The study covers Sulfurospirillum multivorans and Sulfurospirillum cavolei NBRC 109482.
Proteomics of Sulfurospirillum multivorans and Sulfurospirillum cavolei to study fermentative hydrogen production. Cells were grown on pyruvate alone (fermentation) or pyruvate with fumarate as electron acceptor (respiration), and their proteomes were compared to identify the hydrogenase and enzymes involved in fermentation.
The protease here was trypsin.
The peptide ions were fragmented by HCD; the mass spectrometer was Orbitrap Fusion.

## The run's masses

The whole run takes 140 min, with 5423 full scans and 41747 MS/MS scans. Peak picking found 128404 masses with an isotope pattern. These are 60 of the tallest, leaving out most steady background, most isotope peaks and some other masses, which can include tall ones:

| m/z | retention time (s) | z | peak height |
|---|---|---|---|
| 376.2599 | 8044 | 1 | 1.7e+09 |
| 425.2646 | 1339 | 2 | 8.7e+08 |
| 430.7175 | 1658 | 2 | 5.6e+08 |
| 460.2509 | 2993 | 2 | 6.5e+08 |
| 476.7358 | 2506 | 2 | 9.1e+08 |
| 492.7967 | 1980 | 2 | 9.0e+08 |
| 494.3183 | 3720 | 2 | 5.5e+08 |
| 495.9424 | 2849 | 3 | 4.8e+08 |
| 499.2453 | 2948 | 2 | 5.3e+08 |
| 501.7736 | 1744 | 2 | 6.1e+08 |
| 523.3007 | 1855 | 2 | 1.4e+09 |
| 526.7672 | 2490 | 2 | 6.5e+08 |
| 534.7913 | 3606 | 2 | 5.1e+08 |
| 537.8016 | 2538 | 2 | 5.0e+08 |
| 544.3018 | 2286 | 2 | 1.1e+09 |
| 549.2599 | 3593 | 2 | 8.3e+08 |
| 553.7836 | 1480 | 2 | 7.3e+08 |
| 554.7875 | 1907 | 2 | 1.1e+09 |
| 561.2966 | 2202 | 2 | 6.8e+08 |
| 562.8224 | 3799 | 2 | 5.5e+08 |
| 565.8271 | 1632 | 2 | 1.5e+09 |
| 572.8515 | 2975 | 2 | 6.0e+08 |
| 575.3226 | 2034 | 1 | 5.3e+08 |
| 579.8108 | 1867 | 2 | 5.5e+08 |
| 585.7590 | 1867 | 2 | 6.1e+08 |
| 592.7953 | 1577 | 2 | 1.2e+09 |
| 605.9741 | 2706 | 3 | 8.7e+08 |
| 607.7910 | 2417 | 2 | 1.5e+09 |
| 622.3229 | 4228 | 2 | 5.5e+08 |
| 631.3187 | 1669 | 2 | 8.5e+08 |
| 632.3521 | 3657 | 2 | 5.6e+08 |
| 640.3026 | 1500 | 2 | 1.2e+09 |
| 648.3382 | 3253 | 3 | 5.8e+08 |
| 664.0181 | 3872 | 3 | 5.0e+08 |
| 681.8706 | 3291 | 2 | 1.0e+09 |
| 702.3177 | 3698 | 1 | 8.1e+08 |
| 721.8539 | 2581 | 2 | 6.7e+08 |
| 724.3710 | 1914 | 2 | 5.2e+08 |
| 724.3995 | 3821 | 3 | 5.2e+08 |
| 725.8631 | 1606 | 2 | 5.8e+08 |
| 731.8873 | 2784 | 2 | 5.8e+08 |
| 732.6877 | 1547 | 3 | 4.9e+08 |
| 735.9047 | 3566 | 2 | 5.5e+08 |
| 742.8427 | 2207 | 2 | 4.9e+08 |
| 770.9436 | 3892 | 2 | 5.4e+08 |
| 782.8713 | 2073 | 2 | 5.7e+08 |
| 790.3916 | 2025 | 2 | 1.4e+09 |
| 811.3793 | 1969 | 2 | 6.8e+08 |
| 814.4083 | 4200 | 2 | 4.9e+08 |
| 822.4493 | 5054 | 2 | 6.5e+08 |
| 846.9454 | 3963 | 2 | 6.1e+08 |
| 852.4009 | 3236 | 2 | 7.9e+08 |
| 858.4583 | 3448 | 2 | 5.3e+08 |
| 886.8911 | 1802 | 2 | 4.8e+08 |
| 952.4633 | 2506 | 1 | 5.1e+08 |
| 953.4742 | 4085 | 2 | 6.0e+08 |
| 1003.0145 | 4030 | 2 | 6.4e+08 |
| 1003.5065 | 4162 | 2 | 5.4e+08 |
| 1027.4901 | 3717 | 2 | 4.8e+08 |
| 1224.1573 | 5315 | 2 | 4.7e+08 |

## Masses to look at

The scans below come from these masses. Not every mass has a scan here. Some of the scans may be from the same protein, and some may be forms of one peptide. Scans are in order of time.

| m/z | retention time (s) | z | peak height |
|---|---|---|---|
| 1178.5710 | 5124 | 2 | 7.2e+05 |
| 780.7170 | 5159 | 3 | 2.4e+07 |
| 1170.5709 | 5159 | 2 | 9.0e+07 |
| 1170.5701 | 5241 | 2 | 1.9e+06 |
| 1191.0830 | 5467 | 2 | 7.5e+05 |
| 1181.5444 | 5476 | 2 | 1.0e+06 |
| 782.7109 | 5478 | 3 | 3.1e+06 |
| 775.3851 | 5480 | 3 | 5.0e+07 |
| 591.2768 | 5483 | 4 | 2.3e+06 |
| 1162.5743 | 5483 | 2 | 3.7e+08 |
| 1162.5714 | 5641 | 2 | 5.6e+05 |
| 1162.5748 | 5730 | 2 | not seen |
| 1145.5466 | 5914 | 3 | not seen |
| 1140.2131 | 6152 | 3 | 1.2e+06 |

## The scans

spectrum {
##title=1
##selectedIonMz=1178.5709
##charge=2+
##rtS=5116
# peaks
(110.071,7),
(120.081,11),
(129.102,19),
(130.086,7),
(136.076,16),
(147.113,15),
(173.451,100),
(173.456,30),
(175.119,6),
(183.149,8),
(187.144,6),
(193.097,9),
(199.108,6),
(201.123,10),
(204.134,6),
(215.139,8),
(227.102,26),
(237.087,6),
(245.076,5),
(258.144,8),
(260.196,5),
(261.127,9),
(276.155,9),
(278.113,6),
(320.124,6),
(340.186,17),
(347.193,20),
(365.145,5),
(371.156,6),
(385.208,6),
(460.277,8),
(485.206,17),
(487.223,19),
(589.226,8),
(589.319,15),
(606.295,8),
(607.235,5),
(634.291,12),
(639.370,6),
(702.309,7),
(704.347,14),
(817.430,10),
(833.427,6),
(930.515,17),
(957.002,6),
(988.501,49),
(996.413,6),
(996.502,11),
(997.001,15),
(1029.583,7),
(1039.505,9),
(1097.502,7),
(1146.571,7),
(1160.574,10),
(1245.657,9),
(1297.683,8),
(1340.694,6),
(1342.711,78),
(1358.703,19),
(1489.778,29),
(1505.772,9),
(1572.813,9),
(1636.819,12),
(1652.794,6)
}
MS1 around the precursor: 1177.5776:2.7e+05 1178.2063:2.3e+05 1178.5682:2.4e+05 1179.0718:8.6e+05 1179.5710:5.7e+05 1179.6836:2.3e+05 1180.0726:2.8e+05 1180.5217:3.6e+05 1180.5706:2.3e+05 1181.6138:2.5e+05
Leading candidate: GYGSP[+15.9949]EIM[+15.9949]FPSEVLIDELAEK - 70%; anything else - 30%
From: Aldehyde oxidoreductase (SMUL_2101, A0AA86AMD8), if the peptide is right
Labelled peaks: {"imm(F)": 120.081, "y1-H2O": 129.102, "y1-NH3": 130.086, "imm(Y)": 136.076, "y1": 147.113, "a2": 193.097, "int DE": 245.076, "y2-H2O": 258.144, "int IM[+15.9949]": 261.127, "y2": 276.155, "b3": 278.113, "y3": 347.193, "b4": 365.145, "y4": 460.277, "b6-H2O": 589.226, "y5": 589.319, "b6": 607.235, "int PSEVLI": 639.370, "b7-H2O": 702.309, "y6": 704.347, "y7": 817.430, "y8": 930.515, "b9-H2O": 996.413, "y17++": 996.502, "y17++ isotope": 997.001, "y9": 1029.583, "parent-CH4SO++": 1146.571, "y11": 1245.657, "y12": 1342.711, "y13": 1489.778, "y14-CH4SO": 1572.813, "y14": 1636.819, "b15": 1652.794}

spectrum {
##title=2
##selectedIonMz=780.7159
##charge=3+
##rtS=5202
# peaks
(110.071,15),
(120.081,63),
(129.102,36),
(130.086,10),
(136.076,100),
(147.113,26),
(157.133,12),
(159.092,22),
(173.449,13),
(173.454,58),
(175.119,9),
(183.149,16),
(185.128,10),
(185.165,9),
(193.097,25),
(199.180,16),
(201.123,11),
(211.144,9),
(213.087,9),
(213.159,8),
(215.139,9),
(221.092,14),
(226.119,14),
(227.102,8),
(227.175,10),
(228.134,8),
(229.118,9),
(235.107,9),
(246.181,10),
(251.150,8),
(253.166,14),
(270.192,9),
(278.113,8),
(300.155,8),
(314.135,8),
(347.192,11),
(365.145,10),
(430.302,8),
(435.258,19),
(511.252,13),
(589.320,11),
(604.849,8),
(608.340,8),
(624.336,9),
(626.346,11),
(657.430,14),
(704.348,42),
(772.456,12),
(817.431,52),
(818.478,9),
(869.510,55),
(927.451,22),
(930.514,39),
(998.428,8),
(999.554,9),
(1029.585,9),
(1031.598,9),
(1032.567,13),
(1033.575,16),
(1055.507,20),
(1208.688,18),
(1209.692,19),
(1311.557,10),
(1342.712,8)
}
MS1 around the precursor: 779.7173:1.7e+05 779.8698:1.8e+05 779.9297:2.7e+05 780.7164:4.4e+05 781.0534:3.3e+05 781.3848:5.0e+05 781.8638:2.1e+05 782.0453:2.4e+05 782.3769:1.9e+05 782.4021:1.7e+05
Leading candidate: GYGSPEIM[+15.9949]FPSEVLIDELAEK - 99%
From: Aldehyde oxidoreductase (SMUL_2101, A0AA86AMD8)
Labelled peaks: {"imm(F)": 120.081, "y1-H2O": 129.102, "y1-NH3": 130.086, "imm(Y)": 136.076, "y1": 147.113, "int LA-CO": 157.133, "int LA": 185.128, "int VL-CO": 185.165, "a2": 193.097, "int LI-CO": 199.180, "int EV-CO": 201.123, "int VL": 213.159, "b2": 221.092, "int PE": 227.102, "int LI": 227.175, "int EV": 229.118, "b3": 278.113, "int SPE": 314.135, "y3": 347.192, "b4": 365.145, "y5": 589.320, "y6": 704.348, "y7": 817.431, "y8": 930.514, "b9": 998.428, "y9": 1029.585, "b12": 1311.557, "y12": 1342.712}

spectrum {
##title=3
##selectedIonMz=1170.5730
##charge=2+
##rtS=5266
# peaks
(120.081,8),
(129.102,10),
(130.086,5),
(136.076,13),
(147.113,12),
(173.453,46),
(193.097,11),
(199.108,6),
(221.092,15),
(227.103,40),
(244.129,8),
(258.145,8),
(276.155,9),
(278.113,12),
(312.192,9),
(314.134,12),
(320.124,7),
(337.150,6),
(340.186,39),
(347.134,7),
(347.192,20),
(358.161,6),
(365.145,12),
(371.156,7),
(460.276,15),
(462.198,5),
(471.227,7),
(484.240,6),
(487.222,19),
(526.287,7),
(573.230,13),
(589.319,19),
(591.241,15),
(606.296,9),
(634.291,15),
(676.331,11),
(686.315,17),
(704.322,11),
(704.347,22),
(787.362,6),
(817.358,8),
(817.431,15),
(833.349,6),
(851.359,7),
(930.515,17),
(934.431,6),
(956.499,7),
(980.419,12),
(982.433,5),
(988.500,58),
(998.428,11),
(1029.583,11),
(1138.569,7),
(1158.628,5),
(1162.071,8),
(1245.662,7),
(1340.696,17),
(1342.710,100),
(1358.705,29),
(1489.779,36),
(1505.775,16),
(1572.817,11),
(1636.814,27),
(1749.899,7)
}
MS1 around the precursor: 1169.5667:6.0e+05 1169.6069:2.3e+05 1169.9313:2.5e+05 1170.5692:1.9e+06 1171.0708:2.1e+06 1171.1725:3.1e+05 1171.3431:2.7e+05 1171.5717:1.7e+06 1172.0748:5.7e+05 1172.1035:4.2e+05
The same neutral mass as scan 2, at another charge. The peaks in common include scan 2's y1, y3, y5, y6, y7, y8, y9 and y12.
Leading candidate: GYGSPEIM[+15.9949]FPSEVLIDELAEK - 99%
From: Aldehyde oxidoreductase (SMUL_2101, A0AA86AMD8)
Labelled peaks: {"imm(F)": 120.081, "y1-H2O": 129.102, "y1-NH3": 130.086, "imm(Y)": 136.076, "y1": 147.113, "a2": 193.097, "int PE-CO": 199.108, "b2": 221.092, "int PE": 227.103, "y2-H2O": 258.145, "y2": 276.155, "b3": 278.113, "int SPE": 314.134, "a4": 337.150, "int PEI": 340.186, "b4-H2O": 347.134, "y3": 347.192, "int IDE": 358.161, "b4": 365.145, "int GSPE": 371.156, "y4": 460.276, "b5": 462.198, "int PEIM[+15.9949]": 487.222, "int PSEVL": 526.287, "b6-H2O": 573.230, "y5": 589.319, "b6": 591.241, "int PEIM[+15.9949]F": 634.291, "a7": 676.331, "b7-H2O": 686.315, "b7": 704.322, "y6": 704.347, "b8-CH4SO": 787.362, "y7": 817.431, "b8-H2O": 833.349, "b8": 851.359, "y8": 930.515, "b9-CH4SO": 934.431, "y17-CH4SO++": 956.499, "b9-H2O": 980.419, "y17++": 988.500, "b9": 998.428, "y9": 1029.583, "parent-CH4SO++": 1138.569, "y10": 1158.628, "y11": 1245.662, "y12": 1342.710, "y13": 1489.779, "y14-CH4SO": 1572.817, "y15": 1749.899}

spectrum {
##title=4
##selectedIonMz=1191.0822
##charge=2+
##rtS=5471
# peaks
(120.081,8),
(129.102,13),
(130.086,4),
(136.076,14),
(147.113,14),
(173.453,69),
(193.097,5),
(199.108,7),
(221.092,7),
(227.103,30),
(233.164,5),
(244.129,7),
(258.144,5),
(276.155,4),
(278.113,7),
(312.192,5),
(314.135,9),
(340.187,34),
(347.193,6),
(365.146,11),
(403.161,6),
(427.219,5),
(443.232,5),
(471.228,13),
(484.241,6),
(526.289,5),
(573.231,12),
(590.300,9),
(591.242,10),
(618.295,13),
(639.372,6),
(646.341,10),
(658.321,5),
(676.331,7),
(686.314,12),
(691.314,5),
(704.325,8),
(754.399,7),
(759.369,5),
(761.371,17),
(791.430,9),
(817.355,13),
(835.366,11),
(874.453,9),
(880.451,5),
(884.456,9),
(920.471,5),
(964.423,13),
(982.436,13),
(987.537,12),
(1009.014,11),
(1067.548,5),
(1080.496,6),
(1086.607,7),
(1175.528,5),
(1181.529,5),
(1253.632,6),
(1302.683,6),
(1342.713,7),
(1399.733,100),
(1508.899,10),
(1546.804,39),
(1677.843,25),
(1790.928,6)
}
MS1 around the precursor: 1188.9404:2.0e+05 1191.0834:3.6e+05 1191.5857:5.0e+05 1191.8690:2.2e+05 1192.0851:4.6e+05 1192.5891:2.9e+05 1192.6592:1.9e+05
Compared with scan 3, this peptide measures about 41.02 Da heavier. Shared peaks include scan 3's b2, b3, b4, b6, b7, y1, y2 and y3. Moved by the same mass, divided by the ion's charge: scan 3's y15 to 1790.928, y17++ to 1009.014.
Leading candidate: GYGSPEIMFPSEVLIDE[+57.0215]LAEK - 70%; anything else - 30%
From: Aldehyde oxidoreductase (SMUL_2101, A0AA86AMD8), if the peptide is right
Labelled peaks: {"imm(F)": 120.081, "y1-H2O": 129.102, "y1-NH3": 130.086, "imm(Y)": 136.076, "y1": 147.113, "a2": 193.097, "int PE-CO": 199.108, "b2": 221.092, "int PE": 227.103, "y2-H2O": 258.144, "y2": 276.155, "b3": 278.113, "int SPE": 314.135, "int PEI": 340.187, "y3": 347.193, "b4": 365.146, "int SPEI": 427.219, "int PEIM": 471.228, "int PSEVL": 526.289, "b6-H2O": 573.231, "b6": 591.242, "int PEIMF": 618.295, "int PSEVLI": 639.372, "y5": 646.341, "a7": 676.331, "b7-H2O": 686.314, "b7": 704.325, "y6": 761.371, "b8-H2O": 817.355, "b8": 835.366, "y7": 874.453, "b9-H2O": 964.423, "b9": 982.436, "y8": 987.537, "y17++": 1009.014, "y9": 1086.607, "y11": 1302.683, "y12": 1399.733, "y13": 1546.804, "y14": 1677.843, "y15": 1790.928}

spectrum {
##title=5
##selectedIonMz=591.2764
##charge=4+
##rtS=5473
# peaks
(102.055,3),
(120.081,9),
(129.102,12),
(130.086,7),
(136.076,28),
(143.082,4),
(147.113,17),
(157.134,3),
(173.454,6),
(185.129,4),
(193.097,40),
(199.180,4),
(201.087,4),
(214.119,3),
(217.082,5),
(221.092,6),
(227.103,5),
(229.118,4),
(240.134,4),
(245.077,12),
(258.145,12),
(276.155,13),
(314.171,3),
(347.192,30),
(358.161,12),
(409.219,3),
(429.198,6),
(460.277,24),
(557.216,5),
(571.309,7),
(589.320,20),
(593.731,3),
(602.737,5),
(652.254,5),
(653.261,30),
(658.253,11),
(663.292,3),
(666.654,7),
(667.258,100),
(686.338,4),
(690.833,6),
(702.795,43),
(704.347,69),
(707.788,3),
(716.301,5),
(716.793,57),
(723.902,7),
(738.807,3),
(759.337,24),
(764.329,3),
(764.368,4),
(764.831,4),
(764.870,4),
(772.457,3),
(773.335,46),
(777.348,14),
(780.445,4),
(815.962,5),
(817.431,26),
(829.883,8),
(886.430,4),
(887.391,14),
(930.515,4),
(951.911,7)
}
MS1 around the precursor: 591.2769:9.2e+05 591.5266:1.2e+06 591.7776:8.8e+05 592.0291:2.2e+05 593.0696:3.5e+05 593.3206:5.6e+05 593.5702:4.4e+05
Against scan 3, the neutral mass is about 21.95 Da heavier. The peaks in common include that scan's y1, y2, y3, y4, y5, y6, y7 and y8.
Leading candidate: GYGSPEIMFPSEVLIDELAEK and a calcium ion in place of two protons (+37.947 Da), position not fixed by the fragments - 90%
From: Aldehyde oxidoreductase (SMUL_2101, A0AA86AMD8)
Labelled peaks: {"imm(E)": 102.055, "imm(F)": 120.081, "y1-H2O": 129.102, "y1-NH3": 130.086, "imm(Y)": 136.076, "y1": 147.113, "a2": 193.097, "b2": 221.092, "y2-H2O": 258.145, "y2": 276.155, "int ELA": 314.171, "y3": 347.192, "int IDE": 358.161, "y7++": 409.219, "int DELA": 429.198, "y4": 460.277, "y5-H2O": 571.309, "y5": 589.320, "y6-H2O": 686.338, "y12++": 690.833, "y6": 704.347, "y13++": 764.368, "y13++ isotope": 764.870, "y7": 817.431, "y14++": 829.883, "y15++": 886.430, "y8": 930.515}

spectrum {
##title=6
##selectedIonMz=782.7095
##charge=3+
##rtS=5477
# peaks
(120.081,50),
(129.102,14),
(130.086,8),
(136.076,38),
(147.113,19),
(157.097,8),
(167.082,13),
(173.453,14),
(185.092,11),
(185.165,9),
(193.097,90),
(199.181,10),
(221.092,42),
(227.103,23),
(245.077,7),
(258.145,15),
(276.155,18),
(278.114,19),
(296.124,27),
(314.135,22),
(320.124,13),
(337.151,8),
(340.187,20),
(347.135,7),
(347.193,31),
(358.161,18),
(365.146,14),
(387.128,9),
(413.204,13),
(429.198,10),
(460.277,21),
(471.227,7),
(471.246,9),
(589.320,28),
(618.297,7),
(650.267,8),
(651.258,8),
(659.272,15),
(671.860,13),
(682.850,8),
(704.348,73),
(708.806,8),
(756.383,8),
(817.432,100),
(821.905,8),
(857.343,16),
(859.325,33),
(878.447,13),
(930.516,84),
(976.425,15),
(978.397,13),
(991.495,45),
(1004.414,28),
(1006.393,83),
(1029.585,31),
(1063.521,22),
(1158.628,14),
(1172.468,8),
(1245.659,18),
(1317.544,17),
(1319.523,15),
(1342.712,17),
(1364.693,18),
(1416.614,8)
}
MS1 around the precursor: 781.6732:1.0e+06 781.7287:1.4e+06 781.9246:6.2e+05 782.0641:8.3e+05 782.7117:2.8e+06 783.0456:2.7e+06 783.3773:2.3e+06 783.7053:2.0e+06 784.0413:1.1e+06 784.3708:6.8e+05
Leading candidate: none found

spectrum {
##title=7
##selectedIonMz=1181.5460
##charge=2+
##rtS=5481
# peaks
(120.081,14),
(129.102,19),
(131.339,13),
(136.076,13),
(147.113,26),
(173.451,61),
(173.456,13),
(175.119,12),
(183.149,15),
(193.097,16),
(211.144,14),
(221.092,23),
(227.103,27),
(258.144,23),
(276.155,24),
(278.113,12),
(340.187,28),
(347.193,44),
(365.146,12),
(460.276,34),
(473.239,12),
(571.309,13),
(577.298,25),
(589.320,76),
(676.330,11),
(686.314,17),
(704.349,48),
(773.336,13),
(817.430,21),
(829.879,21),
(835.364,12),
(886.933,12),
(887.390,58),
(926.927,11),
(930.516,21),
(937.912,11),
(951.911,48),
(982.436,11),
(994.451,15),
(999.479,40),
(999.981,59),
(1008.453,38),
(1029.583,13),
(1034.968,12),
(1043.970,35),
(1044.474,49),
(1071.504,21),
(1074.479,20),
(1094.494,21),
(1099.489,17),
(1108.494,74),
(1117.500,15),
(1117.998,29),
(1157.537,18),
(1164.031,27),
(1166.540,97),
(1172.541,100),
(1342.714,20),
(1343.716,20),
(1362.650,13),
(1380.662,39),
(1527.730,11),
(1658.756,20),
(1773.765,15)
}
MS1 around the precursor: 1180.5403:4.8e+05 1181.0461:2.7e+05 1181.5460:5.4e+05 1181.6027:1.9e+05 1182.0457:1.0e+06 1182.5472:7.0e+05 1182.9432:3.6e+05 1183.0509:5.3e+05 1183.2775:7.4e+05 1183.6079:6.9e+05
Same neutral mass as scan 5, at another charge and at about the same time. Shared peaks include scan 5's y2, y3, y4, y5, y6, y7, y8 and y14++.
Leading candidate: GYGSPEIMFPSEVLIDELAEK, carrying a calcium ion in place of two protons (+37.947 Da) at an undetermined site - 90%
From: Aldehyde oxidoreductase (SMUL_2101, A0AA86AMD8)
Labelled peaks: {"imm(F)": 120.081, "y1-H2O": 129.102, "imm(Y)": 136.076, "y1": 147.113, "a2": 193.097, "b2": 221.092, "int PE": 227.103, "y2-H2O": 258.144, "y2": 276.155, "b3": 278.113, "int PEI": 340.187, "y3": 347.193, "b4": 365.146, "y4": 460.276, "y5-H2O": 571.309, "y5": 589.320, "b7-H2O": 686.314, "y6": 704.349, "y7": 817.430, "y14++": 829.879, "b8": 835.364, "y8": 930.516, "b9": 982.436, "y17++": 999.479, "y17++ isotope": 999.981, "y9": 1029.583, "y19++": 1071.504, "parent-H2O++": 1172.541, "y12-H2O": 1362.650, "y12": 1380.662, "y13": 1527.730, "b15": 1658.756, "b16": 1773.765}

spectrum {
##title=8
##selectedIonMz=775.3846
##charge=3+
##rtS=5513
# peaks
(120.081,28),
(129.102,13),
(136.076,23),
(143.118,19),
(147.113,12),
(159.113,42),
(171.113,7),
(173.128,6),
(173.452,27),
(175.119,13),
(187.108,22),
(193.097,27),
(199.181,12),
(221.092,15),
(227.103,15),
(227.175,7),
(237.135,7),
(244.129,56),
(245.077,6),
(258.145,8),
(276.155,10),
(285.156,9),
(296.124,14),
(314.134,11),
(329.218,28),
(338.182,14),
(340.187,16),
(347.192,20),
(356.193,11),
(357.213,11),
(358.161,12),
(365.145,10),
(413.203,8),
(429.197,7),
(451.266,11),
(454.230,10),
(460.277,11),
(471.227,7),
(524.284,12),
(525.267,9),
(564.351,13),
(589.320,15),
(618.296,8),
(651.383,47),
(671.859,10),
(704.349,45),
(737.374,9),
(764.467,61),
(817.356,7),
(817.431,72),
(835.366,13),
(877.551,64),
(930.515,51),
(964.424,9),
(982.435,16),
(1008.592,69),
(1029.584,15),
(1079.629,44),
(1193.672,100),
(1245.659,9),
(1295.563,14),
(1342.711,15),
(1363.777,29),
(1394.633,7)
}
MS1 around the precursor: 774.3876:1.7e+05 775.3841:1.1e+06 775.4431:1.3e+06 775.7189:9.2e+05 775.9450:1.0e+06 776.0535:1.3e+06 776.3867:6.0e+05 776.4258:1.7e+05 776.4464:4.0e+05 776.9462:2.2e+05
Compared with scan 2, the neutral mass is about 15.99 Da lighter. The peaks in common include that scan's y1, y3, y5, y6, y7, y8, y9 and y12. Moved by the same mass: scan 2's b9 to 982.435, b12 to 1295.563.
Leading candidate: GYGSPEIMFPSEVLIDELAEK - 99%
From: Aldehyde oxidoreductase (SMUL_2101, A0AA86AMD8)
Labelled peaks: {"imm(F)": 120.081, "y1-H2O": 129.102, "imm(Y)": 136.076, "y1": 147.113, "a2": 193.097, "b2": 221.092, "y2-H2O": 258.145, "y2": 276.155, "int SPE-H2O": 296.124, "int SPE": 314.134, "int PEI": 340.187, "y3": 347.192, "int IDE": 358.161, "b4": 365.145, "int PSEV": 413.203, "int DELA": 429.197, "y4": 460.277, "int PEIM": 471.227, "y5": 589.320, "int PEIMF": 618.296, "y12++": 671.859, "y6": 704.349, "b8-H2O": 817.356, "y7": 817.431, "b8": 835.366, "y8": 930.515, "b9-H2O": 964.424, "b9": 982.435, "y9": 1029.584, "y11": 1245.659, "b12": 1295.563, "y12": 1342.711, "b13": 1394.633}

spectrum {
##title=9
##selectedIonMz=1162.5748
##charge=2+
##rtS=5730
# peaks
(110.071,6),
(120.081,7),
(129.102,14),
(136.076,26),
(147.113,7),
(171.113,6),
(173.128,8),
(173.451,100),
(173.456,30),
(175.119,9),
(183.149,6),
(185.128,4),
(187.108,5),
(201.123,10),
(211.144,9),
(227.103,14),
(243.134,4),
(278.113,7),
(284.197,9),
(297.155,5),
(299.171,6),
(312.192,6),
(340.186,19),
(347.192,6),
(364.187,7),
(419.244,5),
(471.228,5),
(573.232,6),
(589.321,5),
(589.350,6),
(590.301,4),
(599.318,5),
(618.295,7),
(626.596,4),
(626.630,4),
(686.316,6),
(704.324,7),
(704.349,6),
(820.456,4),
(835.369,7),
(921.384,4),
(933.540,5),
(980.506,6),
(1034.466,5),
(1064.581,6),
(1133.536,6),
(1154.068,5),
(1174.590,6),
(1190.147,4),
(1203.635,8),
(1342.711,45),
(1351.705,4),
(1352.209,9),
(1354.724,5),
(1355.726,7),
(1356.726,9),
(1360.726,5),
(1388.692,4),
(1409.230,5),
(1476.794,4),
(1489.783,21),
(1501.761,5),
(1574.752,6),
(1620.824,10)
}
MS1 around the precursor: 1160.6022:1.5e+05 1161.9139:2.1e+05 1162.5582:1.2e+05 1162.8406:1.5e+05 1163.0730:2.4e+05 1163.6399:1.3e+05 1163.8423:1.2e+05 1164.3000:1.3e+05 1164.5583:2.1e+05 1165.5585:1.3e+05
Same neutral mass as scan 8, in a different charge state, but 4 min later. The peaks in common include that scan's b8, y1, y3, y5, y6 and y12.
Leading candidate: GYGSPEIMFPSEVLIDELAEK - 90%
From: Aldehyde oxidoreductase (SMUL_2101, A0AA86AMD8)
Labelled peaks: {"imm(F)": 120.081, "y1-H2O": 129.102, "imm(Y)": 136.076, "y1": 147.113, "b3": 278.113, "int PEI": 340.186, "y3": 347.192, "int PEIM": 471.228, "b6-H2O": 573.232, "y5": 589.321, "int PEIMF": 618.295, "b7-H2O": 686.316, "b7": 704.324, "y6": 704.349, "b8": 835.369, "y17++": 980.506, "parent-NH3++": 1154.068, "y12": 1342.711, "y13": 1489.783}

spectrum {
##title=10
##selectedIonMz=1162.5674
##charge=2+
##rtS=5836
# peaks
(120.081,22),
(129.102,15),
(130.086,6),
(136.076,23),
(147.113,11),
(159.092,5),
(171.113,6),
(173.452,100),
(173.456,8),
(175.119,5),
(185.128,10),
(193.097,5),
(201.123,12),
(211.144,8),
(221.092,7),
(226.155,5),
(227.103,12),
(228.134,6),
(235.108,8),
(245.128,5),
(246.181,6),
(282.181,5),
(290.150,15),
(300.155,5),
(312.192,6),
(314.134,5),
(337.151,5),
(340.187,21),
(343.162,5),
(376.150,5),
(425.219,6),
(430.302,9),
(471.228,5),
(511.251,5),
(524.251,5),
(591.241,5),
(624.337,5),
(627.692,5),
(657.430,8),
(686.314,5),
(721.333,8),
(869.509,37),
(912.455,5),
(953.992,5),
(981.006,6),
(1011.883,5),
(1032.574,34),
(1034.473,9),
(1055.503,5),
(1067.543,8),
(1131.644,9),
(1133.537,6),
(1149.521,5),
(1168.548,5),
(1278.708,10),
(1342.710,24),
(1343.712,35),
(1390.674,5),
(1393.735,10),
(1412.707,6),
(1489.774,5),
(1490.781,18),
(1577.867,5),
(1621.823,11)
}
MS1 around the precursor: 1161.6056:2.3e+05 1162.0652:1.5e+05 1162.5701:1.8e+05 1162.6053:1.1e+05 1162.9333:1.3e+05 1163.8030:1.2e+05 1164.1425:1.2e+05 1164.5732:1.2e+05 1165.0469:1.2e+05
The same neutral mass as scan 8, in a different charge state, but 5 min later. Recurring here: that scan's b2, y1 and y12.
Leading candidate: GYGSPEIMFPSEVLIDELAEK - 90%
From: Aldehyde oxidoreductase (SMUL_2101, A0AA86AMD8)
Labelled peaks: {"imm(F)": 120.081, "y1-H2O": 129.102, "y1-NH3": 130.086, "imm(Y)": 136.076, "y1": 147.113, "a2": 193.097, "b2": 221.092, "b6": 591.241, "b7-H2O": 686.314, "y12": 1342.710, "y12 isotope": 1343.712, "y13": 1489.774}

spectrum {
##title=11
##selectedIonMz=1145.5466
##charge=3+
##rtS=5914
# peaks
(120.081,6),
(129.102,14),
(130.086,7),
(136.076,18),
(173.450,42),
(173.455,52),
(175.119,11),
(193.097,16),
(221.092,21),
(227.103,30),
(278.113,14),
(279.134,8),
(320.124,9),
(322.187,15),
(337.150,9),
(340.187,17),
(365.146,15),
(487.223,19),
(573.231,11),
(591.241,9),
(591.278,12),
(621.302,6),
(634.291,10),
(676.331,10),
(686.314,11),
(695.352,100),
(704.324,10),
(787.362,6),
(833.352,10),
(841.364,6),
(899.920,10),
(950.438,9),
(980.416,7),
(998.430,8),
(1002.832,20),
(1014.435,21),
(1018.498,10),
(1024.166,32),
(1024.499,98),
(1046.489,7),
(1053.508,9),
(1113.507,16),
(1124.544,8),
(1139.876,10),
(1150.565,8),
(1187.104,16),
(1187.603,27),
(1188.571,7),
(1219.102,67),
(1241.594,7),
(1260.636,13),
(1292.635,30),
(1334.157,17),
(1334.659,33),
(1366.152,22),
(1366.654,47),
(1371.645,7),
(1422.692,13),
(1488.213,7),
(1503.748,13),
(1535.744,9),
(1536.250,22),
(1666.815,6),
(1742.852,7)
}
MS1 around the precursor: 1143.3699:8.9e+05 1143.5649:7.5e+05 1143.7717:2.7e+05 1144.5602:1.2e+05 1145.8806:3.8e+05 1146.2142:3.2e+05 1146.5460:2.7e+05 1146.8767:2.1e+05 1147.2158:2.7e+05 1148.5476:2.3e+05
Compared with scan 3, the neutral mass is about 1094.49 Da heavier. Shared peaks include that scan's b2, b3, b4, b6, b7 and b9. Shifted by that mass, divided by the ion's charge: that scan's y1 to 1241.594 (y10 here), y17++ to 1535.744 (y26++ here).
Leading candidate: GYGSPEIM[+15.9949]FPSEVLIDELAEKVGM[+15.9949]DPFEFR - 90%
From: Aldehyde oxidoreductase (SMUL_2101, A0AA86AMD8)
Labelled peaks: {"imm(F)": 120.081, "imm(Y)": 136.076, "y1": 175.119, "a2": 193.097, "b2": 221.092, "int PE": 227.103, "b3": 278.113, "y2": 322.187, "a4": 337.150, "int PEI": 340.187, "b4": 365.146, "int PEIM[+15.9949]": 487.223, "b6-H2O": 573.231, "b6": 591.241, "y10++": 621.302, "int PEIM[+15.9949]F": 634.291, "a7": 676.331, "b7-H2O": 686.314, "y5": 695.352, "b7": 704.324, "b8-CH4SO": 787.362, "b8-H2O": 833.352, "y15++": 899.920, "y8-CH4SO": 950.438, "b9-H2O": 980.416, "b9": 998.430, "y8": 1014.435, "y9": 1113.507, "parent-NH3+++": 1139.876, "y21-CH4SO++": 1187.104, "y21-CH4SO++ isotope": 1187.603, "y21++": 1219.102, "y10": 1241.594, "y22-CH4SO++": 1260.636, "y22++": 1292.635, "y23-CH4SO++": 1334.157, "y23-CH4SO++ isotope": 1334.659, "y23++": 1366.152, "y23++ isotope": 1366.654, "y24++": 1422.692, "y26-CH4SO++": 1503.748, "y26++": 1535.744, "y26++ isotope": 1536.250}

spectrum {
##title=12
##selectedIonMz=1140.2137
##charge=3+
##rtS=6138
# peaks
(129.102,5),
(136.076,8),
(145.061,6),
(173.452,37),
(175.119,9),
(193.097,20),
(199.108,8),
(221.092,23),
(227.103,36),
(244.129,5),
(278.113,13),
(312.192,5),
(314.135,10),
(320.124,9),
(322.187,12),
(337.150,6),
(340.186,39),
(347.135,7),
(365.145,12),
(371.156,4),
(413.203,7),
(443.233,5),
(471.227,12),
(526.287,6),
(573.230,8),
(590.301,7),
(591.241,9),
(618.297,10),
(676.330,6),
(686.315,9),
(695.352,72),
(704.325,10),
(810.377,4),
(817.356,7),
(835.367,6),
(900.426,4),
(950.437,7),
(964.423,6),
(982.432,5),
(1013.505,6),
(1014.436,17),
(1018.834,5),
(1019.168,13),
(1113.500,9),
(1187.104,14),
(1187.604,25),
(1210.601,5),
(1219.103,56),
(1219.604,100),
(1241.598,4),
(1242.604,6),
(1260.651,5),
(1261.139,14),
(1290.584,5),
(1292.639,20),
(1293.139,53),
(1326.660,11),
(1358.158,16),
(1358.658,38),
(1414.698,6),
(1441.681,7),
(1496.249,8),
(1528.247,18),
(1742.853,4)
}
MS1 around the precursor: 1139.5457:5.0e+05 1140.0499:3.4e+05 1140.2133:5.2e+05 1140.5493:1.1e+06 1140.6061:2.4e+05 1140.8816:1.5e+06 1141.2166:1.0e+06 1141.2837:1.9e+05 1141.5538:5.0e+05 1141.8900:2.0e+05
Compared with scan 11, this peptide measures about 16.00 Da lighter. Shared peaks include scan 11's y1, y2, y5, y8, y9, y10, y21++ and y22++. Moved by the same mass, divided by the ion's charge: that scan's b9 to 982.432, y23++ to 1358.158, y24++ to 1414.698.
Leading candidate: GYGSPEIMFPSEVLIDELAEKVGM[+15.9949]DPFEFR - 99%
From: Aldehyde oxidoreductase (SMUL_2101, A0AA86AMD8)
Labelled peaks: {"imm(Y)": 136.076, "int GS": 145.061, "y1": 175.119, "a2": 193.097, "int PE-CO": 199.108, "b2": 221.092, "int PE": 227.103, "b3": 278.113, "int SPE": 314.135, "y2": 322.187, "a4": 337.150, "int PEI": 340.186, "b4-H2O": 347.135, "b4": 365.145, "int GSPE": 371.156, "int PSEV": 413.203, "int PEIM": 471.227, "int PSEVL": 526.287, "b6-H2O": 573.230, "b6": 591.241, "int PEIMF": 618.297, "a7": 676.330, "b7-H2O": 686.315, "y5": 695.352, "b7": 704.325, "y6": 810.377, "b8-H2O": 817.356, "b8": 835.367, "y8-CH4SO": 950.437, "b9-H2O": 964.423, "b9": 982.432, "y8": 1014.436, "y9": 1113.500, "y21-CH4SO++": 1187.104, "y21-CH4SO++ isotope": 1187.604, "y21++": 1219.103, "y21++ isotope": 1219.604, "y10": 1241.598, "y10 isotope": 1242.604, "y22++": 1292.639, "y22++ isotope": 1293.139, "y23++": 1358.158, "y23++ isotope": 1358.658, "y24++": 1414.698, "y12": 1441.681}

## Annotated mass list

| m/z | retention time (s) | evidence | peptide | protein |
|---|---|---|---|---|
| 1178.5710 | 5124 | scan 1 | GYGSP[+15.9949]EIM[+15.9949]FPSEVLIDELAEK (uncertain) | Aldehyde oxidoreductase (A0AA86AMD8), if the peptide is right |
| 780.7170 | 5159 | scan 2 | GYGSPEIM[+15.9949]FPSEVLIDELAEK | Aldehyde oxidoreductase (A0AA86AMD8) |
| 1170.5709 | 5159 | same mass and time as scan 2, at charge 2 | GYGSPEIM[+15.9949]FPSEVLIDELAEK | Aldehyde oxidoreductase (A0AA86AMD8) |
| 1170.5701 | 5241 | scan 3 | GYGSPEIM[+15.9949]FPSEVLIDELAEK | Aldehyde oxidoreductase (A0AA86AMD8) |
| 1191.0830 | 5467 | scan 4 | GYGSPEIMFPSEVLIDE[+57.0215]LAEK (uncertain) | Aldehyde oxidoreductase (A0AA86AMD8), if the peptide is right |
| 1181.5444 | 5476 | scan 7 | GYGSPEIMFPSEVLIDELAEK, carrying a calcium ion in place of two protons (+37.947 Da) at an undetermined site | Aldehyde oxidoreductase (A0AA86AMD8) |
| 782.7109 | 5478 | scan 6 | unknown | - |
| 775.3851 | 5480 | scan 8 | GYGSPEIMFPSEVLIDELAEK | Aldehyde oxidoreductase (A0AA86AMD8) |
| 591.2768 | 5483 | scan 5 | GYGSPEIMFPSEVLIDELAEK with a calcium ion in place of two protons (+37.947 Da); the site is not settled | Aldehyde oxidoreductase (A0AA86AMD8) |
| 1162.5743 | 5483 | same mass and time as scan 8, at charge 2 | GYGSPEIMFPSEVLIDELAEK | Aldehyde oxidoreductase (A0AA86AMD8) |
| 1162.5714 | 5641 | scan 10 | GYGSPEIMFPSEVLIDELAEK | Aldehyde oxidoreductase (A0AA86AMD8) |
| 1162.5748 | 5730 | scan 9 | GYGSPEIMFPSEVLIDELAEK | Aldehyde oxidoreductase (A0AA86AMD8) |
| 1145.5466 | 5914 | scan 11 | GYGSPEIM[+15.9949]FPSEVLIDELAEKVGM[+15.9949]DPFEFR | Aldehyde oxidoreductase (A0AA86AMD8) |
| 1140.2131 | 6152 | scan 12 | GYGSPEIMFPSEVLIDELAEKVGM[+15.9949]DPFEFR | Aldehyde oxidoreductase (A0AA86AMD8) |

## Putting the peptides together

- Scans 2, 3, 5, 7, 8, 9, 10, 11 and 12: 2 peptides of Aldehyde oxidoreductase (SMUL_2101, A0AA86AMD8). These scans cover residues 533-562 of its 906 residues. Scans 1 and 4 may belong here too.